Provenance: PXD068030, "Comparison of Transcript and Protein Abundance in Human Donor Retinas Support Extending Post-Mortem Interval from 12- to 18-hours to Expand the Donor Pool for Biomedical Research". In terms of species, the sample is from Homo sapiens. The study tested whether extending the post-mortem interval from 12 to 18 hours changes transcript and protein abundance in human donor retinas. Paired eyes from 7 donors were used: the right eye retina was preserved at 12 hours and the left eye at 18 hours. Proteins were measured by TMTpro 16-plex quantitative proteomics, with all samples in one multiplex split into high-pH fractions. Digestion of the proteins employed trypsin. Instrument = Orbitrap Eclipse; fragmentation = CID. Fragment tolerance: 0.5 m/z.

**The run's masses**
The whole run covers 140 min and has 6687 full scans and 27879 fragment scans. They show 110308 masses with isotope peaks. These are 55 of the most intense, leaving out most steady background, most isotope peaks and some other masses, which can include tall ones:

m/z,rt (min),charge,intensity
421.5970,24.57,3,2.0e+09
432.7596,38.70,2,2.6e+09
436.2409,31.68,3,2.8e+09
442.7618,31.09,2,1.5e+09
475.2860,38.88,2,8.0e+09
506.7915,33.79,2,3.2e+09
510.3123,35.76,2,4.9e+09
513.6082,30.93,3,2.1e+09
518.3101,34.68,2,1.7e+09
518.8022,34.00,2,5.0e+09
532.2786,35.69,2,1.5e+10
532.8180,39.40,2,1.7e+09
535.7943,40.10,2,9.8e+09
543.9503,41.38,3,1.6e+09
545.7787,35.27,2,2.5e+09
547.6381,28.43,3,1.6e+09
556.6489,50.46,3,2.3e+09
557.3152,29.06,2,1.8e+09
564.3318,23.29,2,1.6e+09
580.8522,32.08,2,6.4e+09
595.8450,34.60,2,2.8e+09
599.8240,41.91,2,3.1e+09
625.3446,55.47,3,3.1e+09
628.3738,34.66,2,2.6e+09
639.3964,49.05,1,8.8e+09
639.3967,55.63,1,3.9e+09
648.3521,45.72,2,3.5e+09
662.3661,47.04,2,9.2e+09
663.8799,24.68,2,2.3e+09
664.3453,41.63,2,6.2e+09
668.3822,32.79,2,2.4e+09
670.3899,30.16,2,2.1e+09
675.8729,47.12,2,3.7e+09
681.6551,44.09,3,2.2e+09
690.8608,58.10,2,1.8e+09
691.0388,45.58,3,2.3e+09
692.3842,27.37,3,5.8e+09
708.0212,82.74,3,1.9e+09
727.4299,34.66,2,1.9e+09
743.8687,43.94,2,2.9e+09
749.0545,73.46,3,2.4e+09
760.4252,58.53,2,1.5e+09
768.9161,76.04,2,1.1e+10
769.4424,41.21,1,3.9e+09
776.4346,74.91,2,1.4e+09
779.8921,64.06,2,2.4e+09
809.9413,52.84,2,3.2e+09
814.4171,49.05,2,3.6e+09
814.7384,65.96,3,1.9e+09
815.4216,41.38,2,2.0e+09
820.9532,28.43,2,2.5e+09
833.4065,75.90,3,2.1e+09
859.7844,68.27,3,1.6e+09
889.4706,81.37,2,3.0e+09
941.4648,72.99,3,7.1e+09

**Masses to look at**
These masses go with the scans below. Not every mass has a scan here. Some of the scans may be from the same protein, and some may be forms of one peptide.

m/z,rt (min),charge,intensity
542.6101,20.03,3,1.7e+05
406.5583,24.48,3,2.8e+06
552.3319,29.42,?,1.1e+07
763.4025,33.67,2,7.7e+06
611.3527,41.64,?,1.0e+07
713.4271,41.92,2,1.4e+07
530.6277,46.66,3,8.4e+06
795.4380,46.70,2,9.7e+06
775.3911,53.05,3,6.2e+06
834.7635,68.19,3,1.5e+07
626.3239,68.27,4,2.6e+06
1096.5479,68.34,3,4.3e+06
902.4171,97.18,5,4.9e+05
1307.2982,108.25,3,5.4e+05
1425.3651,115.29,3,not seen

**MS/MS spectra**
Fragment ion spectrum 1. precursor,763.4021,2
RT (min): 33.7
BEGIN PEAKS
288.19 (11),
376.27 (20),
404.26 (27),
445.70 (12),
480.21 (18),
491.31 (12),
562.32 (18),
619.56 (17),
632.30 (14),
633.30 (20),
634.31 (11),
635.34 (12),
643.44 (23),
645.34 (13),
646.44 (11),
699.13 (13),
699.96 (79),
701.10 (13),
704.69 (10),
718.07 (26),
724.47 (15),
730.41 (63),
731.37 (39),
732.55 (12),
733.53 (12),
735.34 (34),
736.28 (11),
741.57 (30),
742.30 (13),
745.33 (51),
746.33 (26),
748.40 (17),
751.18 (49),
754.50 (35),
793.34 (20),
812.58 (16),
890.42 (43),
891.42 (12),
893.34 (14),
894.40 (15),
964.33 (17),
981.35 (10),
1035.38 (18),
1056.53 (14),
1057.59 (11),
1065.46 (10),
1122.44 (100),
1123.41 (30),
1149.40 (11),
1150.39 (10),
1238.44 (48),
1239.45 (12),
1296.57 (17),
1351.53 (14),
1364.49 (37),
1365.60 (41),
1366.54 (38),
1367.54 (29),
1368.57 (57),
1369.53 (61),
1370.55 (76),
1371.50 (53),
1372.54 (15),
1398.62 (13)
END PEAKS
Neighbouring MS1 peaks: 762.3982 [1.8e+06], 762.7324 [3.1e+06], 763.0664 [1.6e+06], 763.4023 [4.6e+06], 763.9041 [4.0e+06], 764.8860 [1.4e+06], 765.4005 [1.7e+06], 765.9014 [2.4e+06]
Ranking: {"(tmtpro)-VSAAC(cam)TSQELR": "99%"}
Marked peaks:
ion	m/z
y2	288.19
y5	632.30
y7	893.34
y8	964.33
y9	1035.38
y10	1122.44
b1	404.26
b2	491.31
b3	562.32
b4	633.30
b5	793.34
b6	894.40
b7	981.35
b9	1238.44
b10	1351.53
a1	376.27
precursor-H2O^2	754.50
y10 13C	1123.41
b9 13C	1239.45

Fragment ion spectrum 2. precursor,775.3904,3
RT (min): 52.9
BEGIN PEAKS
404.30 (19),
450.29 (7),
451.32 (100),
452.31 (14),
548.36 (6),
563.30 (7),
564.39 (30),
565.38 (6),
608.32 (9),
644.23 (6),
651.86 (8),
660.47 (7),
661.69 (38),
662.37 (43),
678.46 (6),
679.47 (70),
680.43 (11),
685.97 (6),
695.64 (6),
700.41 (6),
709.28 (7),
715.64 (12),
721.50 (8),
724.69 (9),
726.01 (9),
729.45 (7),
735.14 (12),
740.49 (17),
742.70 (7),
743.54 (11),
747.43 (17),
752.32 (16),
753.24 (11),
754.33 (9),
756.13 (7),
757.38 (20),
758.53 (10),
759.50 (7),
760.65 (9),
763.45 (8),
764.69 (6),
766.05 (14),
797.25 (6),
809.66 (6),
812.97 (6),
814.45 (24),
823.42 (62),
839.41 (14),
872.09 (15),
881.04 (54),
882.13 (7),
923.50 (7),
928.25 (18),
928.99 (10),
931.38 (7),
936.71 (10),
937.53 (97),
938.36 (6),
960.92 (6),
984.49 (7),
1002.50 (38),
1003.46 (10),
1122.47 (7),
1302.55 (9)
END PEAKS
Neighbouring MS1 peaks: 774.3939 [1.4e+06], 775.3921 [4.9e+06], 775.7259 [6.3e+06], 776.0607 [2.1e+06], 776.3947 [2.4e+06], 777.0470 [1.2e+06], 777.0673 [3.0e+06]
Ranking: {"(tmtpro)-VGM(ox)GSSYN(deam)GQDEVDIK(tmtpro)": "90%", "(tmtpro)-VGM(ox)GSSYNGQ(deam)DEVDIK(tmtpro)": "5%"}
These differ only in where the modification sits.
Marked peaks for the first candidate:
ion	m/z
y1	451.32
y2	564.39
y3	679.47
y9^2	661.69
y10^2	743.54
y15^2	960.92
b1	404.30
b3	608.32
b5	752.32
b6	839.41
b7	1002.50
b10	1302.55
b10^2	651.86
b11^2	709.28
b13^2	823.42
b14^2	881.04
b15^2	937.53
y14-H2O^2	923.50
b7-H2O	984.49
b11-H2O^2	700.41
b13-H2O^2	814.45
b14-H2O^2	872.09
y1 13C	452.31
y2 13C	565.38
y3 13C	680.43
b7 13C	1003.46

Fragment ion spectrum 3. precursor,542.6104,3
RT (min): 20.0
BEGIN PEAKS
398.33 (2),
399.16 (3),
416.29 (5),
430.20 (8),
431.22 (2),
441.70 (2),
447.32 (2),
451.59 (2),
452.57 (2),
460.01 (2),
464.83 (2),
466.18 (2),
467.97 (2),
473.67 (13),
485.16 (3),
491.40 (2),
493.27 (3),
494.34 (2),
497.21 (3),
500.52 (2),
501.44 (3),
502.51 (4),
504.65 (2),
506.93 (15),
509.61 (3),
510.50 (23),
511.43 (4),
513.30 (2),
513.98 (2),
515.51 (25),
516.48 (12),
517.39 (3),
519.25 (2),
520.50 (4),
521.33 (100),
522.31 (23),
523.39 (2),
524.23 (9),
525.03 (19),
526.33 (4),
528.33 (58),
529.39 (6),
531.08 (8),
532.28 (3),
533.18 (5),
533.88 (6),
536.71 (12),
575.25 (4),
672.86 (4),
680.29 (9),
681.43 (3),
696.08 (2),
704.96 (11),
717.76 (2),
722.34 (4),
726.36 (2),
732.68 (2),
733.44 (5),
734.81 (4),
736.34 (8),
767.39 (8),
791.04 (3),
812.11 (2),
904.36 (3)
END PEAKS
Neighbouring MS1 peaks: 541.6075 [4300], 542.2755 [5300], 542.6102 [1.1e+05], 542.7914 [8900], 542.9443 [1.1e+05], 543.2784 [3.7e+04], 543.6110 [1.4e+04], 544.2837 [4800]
Ranking: {"(tmtpro)-AAQM(ox)HSGYQR(cit)R": "40%", "(tmtpro)-AAQM(ox)HSGYQ(deam)RR": "35%"}
These differ only in where the modification sits.
Marked peaks for the first candidate:
ion	m/z
y5	680.29
y6	767.39
y7	904.36
b2	447.32
b4	722.34
b6^2	473.67
precursor-H2O^3	536.71
y5 13C	681.43

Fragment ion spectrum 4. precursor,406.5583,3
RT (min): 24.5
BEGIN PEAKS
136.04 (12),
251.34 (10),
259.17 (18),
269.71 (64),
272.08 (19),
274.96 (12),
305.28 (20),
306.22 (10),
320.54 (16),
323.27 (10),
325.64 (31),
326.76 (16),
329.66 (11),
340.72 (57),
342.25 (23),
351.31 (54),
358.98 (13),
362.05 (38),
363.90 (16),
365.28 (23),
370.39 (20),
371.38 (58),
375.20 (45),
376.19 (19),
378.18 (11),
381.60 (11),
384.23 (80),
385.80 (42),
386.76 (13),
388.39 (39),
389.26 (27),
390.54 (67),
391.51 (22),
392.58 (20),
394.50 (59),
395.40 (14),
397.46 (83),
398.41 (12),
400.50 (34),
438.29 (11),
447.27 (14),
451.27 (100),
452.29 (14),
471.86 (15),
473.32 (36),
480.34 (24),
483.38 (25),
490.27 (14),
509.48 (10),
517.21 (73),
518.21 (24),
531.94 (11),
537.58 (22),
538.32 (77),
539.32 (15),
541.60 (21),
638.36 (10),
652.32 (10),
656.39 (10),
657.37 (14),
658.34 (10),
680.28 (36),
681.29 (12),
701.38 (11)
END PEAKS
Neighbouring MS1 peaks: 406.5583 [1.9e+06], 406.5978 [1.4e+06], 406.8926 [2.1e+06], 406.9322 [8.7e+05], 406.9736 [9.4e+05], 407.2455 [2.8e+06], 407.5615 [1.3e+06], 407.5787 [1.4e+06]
Ranking: {"HHLEYSK(tmtpro)": "90%"}
Marked peaks:
ion	m/z
y1	451.27
y2	538.32
y2^2	269.71
y3	701.38
y3^2	351.31
b4	517.21
b4^2	259.17
b5	680.28
b5^2	340.72
b6^2	384.23
precursor-H2O^3	400.50
imm(Y)	136.04
y1 13C	452.29
b4 13C	518.21
y2 13C	539.32
b5 13C	681.29

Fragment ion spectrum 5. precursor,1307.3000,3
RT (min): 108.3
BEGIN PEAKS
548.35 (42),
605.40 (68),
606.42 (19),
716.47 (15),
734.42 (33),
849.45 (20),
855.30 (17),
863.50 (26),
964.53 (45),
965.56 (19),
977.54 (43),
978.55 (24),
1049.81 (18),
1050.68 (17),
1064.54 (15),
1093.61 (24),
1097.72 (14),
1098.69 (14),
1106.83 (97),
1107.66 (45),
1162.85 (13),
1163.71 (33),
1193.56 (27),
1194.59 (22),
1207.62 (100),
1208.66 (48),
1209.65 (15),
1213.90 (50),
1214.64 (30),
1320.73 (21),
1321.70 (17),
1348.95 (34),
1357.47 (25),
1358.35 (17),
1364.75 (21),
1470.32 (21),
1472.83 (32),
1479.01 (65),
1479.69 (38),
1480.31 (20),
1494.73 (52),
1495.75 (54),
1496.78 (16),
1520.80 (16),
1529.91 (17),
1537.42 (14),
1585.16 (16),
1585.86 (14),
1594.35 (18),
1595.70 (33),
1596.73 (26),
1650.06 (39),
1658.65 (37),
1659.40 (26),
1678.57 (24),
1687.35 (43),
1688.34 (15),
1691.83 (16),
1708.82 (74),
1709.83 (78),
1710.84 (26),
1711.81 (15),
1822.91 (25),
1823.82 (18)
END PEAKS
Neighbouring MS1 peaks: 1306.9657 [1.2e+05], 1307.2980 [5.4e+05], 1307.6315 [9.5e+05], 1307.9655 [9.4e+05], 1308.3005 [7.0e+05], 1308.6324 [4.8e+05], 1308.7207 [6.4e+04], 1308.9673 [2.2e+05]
Ranking: {"(tmtpro)-ATDGSLQSEDWTLNM(ox)EIC(cam)DIINETEEGPK(tmtpro)": "99%"}
Marked peaks:
ion	m/z
y2	548.35
y3	605.40
y4	734.42
y5	863.50
y6	964.53
y7	1093.61
y8	1207.62
y9	1320.73
y17^2	1162.85
y18^2	1213.90
b6	849.45
b7	977.54
b8	1064.54
b9	1193.56
b11	1494.73
b12	1595.70
b14	1822.91
b21^2	1357.47
b23^2	1479.01
b26^2	1658.65
y4-H2O	716.47
y15^2 or b16^2	1049.81
b17-H2O^2 or y16-H2O^2	1097.72
y16^2 or b17^2	1106.83
b13-NH3 or y12-NH3	1691.83
y12 or b13	1708.82
y3 13C	606.42
y6 13C	965.56
b7 13C	978.55
b9 13C	1194.59
y8 13C	1208.66
y9 13C	1321.70
b11 13C	1495.75
b12 13C	1596.73
b14 13C	1823.82

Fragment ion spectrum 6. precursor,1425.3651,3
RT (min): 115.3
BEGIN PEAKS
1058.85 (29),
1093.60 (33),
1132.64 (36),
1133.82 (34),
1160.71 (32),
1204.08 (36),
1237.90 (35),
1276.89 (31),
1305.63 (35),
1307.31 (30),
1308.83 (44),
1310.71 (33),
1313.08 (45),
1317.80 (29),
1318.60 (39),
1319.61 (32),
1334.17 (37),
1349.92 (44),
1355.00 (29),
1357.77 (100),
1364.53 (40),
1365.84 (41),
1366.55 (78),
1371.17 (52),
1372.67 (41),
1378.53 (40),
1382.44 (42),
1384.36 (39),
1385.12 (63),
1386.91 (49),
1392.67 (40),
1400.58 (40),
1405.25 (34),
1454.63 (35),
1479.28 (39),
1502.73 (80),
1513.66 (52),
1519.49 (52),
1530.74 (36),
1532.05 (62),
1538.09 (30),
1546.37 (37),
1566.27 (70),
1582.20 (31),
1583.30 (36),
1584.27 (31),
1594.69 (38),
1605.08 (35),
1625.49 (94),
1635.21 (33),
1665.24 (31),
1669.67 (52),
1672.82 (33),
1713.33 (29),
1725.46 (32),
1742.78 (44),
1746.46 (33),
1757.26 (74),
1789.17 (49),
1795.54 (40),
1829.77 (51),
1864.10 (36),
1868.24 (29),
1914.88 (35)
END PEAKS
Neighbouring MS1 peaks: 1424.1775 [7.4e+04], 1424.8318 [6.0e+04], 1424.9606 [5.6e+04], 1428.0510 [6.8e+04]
Ranking: {"(tmtpro)-DIPFK(tmtpro)TQGSHGSQGADFSGDESEESSTQDTSK(tmtpro) selected as M+2": "35%", "(tmtpro)-PSSRAASPTRSSSSASQSNHSC(cam)TSM(ox)PSSPATPASGTK(tmtpro)": "15%", "(tmtpro)-GQPGNAYDGAGQPSAAYLSM(ox)SQGAVANANSTPPPYERTR selected as M+2": "10%"}
The fragments do not clearly separate these candidates.
Marked peaks for the first candidate:
ion	m/z
y11	1502.73
y27^2	1532.05
b6	1310.71
b12	1864.10
b30^2	1868.24

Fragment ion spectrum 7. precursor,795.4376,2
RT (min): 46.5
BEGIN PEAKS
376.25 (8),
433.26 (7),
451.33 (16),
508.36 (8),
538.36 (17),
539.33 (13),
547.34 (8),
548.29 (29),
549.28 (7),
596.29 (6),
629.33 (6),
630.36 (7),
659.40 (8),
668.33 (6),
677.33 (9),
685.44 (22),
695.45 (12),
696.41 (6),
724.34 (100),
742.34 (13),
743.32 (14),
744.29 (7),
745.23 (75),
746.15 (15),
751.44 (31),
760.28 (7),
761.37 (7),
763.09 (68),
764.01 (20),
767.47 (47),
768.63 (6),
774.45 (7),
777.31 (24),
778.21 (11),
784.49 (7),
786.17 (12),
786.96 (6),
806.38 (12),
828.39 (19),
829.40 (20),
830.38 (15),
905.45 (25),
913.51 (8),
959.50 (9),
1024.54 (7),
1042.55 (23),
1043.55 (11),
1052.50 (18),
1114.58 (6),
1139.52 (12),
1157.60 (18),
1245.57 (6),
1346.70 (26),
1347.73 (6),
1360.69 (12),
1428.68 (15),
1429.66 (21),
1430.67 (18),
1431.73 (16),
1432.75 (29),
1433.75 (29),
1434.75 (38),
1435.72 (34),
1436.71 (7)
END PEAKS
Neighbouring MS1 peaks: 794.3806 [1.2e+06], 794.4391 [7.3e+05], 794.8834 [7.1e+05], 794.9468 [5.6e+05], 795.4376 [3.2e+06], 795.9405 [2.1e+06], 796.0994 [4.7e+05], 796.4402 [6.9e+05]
Ranking: {"(tmtpro)-QDEEVFSK(tmtpro)": "99%"}
Marked peaks:
ion	m/z
y1	451.33
y2	538.36
y3	685.44
y4	784.49
y5	913.51
y6	1042.55
y7	1157.60
b2	548.29
b3	677.33
b4	806.38
b5	905.45
b6	1052.50
b7	1139.52
y3-NH3	668.33
y4-NH3	767.47
b3-H2O	659.40
b2 13C	549.28
y4-NH3 13C	768.63
y6 13C	1043.55

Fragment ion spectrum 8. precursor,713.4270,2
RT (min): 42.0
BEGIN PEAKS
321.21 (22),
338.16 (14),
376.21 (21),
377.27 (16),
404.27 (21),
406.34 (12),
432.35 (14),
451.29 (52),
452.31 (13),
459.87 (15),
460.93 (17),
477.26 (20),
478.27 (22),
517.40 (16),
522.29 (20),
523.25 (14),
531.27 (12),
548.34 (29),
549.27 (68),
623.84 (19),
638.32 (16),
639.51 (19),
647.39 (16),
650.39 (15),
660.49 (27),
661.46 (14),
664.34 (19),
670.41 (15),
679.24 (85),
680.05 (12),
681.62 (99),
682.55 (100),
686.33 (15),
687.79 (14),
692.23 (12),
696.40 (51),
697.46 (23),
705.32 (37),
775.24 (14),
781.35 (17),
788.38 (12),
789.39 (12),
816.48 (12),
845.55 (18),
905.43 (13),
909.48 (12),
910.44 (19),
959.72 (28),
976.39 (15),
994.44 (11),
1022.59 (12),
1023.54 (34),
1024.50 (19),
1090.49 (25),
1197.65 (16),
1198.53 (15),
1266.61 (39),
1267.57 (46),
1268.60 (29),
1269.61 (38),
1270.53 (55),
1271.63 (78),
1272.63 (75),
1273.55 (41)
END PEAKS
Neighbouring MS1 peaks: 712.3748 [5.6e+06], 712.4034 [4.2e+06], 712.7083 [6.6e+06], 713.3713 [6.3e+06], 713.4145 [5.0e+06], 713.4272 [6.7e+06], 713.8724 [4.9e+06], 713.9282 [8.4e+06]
Ranking: {"(tmtpro)-VIEEEAK(tmtpro)": "90%"}
Marked peaks:
ion	m/z
y1	451.29
y2	522.29
y5	909.48
y6	1022.59
b1	404.27
b2	517.40
a1	376.21
precursor-NH3^2	705.32
y1 13C	452.31

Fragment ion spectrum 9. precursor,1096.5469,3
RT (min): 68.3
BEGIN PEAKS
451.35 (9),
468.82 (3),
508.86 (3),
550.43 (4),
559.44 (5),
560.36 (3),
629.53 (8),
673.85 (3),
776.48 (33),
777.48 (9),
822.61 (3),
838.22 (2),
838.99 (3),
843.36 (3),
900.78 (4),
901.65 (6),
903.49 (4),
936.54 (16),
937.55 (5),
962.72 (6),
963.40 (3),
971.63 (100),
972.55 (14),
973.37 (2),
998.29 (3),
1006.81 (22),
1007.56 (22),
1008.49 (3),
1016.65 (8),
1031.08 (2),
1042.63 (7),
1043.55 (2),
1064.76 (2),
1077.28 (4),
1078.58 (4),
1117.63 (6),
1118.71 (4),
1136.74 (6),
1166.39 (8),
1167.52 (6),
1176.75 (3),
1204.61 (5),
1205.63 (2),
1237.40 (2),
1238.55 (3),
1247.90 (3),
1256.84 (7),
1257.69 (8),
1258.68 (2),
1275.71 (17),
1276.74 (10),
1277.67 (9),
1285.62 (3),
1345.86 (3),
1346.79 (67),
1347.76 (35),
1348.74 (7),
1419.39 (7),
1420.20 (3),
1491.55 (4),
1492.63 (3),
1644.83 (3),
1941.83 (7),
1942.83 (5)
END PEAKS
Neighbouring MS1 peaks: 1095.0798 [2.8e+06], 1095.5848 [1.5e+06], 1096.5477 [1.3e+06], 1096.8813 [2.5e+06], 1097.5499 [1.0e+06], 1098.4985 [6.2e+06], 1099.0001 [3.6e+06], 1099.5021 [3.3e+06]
Ranking: {"(tmtpro)-IIEENITSAAPSNDQDGEYC(cam)PEVK(tmtpro)": "99%"}
Marked peaks:
ion	m/z
y1	451.35
y2	550.43
y4	776.48
y5	936.54
y5^2	468.82
y8	1285.62
y14	1941.83
y14^2	971.63
y15^2	1006.81
y16^2	1042.63
y18^2	1136.74
b5	903.49
b6	1016.65
b7	1117.63
b8	1204.61
b9	1275.71
b10	1346.79
b13	1644.83
b20^2	1256.84
b23^2	1419.39
b9-H2O	1257.69
y4 13C	777.48
y5 13C	937.55
b7 13C	1118.71
b8 13C	1205.63
b9 13C	1276.74
b10 13C	1347.76
y14 13C	1942.83

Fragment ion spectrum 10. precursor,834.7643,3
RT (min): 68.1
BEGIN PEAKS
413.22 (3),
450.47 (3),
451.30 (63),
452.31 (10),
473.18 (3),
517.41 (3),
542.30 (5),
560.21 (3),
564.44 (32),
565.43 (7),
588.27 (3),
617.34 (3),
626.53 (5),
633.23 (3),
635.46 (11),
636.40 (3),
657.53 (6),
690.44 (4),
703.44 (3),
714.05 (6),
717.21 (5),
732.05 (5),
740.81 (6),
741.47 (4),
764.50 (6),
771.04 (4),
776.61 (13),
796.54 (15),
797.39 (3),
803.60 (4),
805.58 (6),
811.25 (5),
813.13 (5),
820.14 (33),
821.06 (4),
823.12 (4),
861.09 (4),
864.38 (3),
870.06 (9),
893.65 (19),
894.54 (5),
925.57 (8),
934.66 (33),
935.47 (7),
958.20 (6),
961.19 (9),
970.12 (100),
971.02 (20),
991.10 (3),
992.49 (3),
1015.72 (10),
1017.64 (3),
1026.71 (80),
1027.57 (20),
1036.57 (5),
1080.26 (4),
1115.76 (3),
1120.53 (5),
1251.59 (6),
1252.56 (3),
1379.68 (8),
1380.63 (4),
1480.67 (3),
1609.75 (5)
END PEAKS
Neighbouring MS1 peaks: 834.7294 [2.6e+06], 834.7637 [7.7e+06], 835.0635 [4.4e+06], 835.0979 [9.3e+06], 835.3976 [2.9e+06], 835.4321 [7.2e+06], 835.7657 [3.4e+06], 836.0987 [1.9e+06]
Ranking: {"(tmtpro)-IVDAC(cam)EQMQTEEEAIK(tmtpro)": "99%"}
Marked peaks:
ion	m/z
y1	451.30
y2	564.44
y3	635.46
y4	764.50
y5	893.65
y11^2	820.14
b2	517.41
b4	703.44
b6	992.49
b7	1120.53
b8	1251.59
b9	1379.68
b9^2	690.44
b10	1480.67
b11	1609.75
b11^2	805.58
b12^2	870.06
b13^2	934.66
b14^2	970.12
b15^2	1026.71
b11-H2O^2	796.54
b13-H2O^2	925.57
b14-H2O^2	961.19
b15-H2O^2	1017.64
y1 13C	452.31
y2 13C	565.43
y3 13C	636.40
y5 13C	894.54
b8 13C	1252.56
b9 13C	1380.63

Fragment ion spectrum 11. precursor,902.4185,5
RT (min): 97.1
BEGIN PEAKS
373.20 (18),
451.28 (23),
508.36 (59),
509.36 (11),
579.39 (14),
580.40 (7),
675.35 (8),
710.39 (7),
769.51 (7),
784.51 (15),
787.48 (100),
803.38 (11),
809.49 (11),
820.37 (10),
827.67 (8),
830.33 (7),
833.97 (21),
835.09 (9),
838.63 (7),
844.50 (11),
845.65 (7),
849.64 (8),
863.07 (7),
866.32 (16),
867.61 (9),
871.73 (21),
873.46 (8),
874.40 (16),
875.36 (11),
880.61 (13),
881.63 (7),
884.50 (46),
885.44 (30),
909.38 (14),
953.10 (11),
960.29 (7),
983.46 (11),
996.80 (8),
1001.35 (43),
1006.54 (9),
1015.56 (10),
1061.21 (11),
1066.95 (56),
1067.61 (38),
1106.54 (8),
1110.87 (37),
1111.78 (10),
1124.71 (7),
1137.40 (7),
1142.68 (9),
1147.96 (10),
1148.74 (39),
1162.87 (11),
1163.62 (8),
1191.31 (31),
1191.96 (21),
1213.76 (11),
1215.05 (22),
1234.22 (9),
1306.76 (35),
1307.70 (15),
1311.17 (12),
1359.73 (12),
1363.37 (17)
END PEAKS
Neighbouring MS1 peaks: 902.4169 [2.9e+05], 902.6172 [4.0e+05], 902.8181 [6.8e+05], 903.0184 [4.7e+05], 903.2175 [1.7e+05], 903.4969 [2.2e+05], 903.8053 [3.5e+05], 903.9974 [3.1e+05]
Ranking: {"(tmtpro)-NTDNAWMETEAVNYHDETGEIMDNLMLEAGDDAGK(tmtpro)": "90%"}
Marked peaks:
ion	m/z
y1	451.28
y2	508.36
y3	579.39
y5	809.49
y6	866.32
y12^2	769.51
y20^2	1215.05
y28^3	1124.71
b5	820.37
b6	1006.54
b7	1137.40
b11^2	784.51
b18^2	1213.76
b20^2	1306.76
b21^2	1363.37
b5-NH3	803.38
y2 13C	509.36

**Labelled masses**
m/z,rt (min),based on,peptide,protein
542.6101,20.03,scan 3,(tmtpro)-AAQM(ox)HSGYQR(cit)R (only a guess),"RBM14, if the peptide is right"
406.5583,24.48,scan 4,HHLEYSK(tmtpro),PDE6C
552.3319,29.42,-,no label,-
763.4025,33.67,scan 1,(tmtpro)-VSAAC(cam)TSQELR,RBM14
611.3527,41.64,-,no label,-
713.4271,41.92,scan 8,(tmtpro)-VIEEEAK(tmtpro),PDE6C
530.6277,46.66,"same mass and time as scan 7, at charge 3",(tmtpro)-QDEEVFSK(tmtpro),PDE6C
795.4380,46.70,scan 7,(tmtpro)-QDEEVFSK(tmtpro),PDE6C
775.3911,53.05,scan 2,(tmtpro)-VGM(ox)GSSYN(deam)GQDEVDIK(tmtpro) (site uncertain),FTO
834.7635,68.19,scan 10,(tmtpro)-IVDAC(cam)EQMQTEEEAIK(tmtpro),PDE6C
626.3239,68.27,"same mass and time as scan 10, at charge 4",(tmtpro)-IVDAC(cam)EQMQTEEEAIK(tmtpro),PDE6C
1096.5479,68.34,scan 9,(tmtpro)-IIEENITSAAPSNDQDGEYC(cam)PEVK(tmtpro),SRPK2
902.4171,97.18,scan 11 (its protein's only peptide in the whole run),(tmtpro)-NTDNAWMETEAVNYHDETGEIMDNLMLEAGDDAGK(tmtpro),NUDT9 (rests on one peptide)
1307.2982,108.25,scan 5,(tmtpro)-ATDGSLQSEDWTLNM(ox)EIC(cam)DIINETEEGPK(tmtpro),TOM1L2
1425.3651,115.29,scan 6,(tmtpro)-DIPFK(tmtpro)TQGSHGSQGADFSGDESEESSTQDTSK(tmtpro) selected as M+2 (only a guess),-

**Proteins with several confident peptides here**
- Scans 4, 7, 8 and 10: 4 peptides of Cone cGMP-specific 3',5'-cyclic phosphodiesterase subunit alpha' (PDE6C, P51160). These scans cover residues 208-215, 633-639, 687-702 and 825-831 of its 858 residues.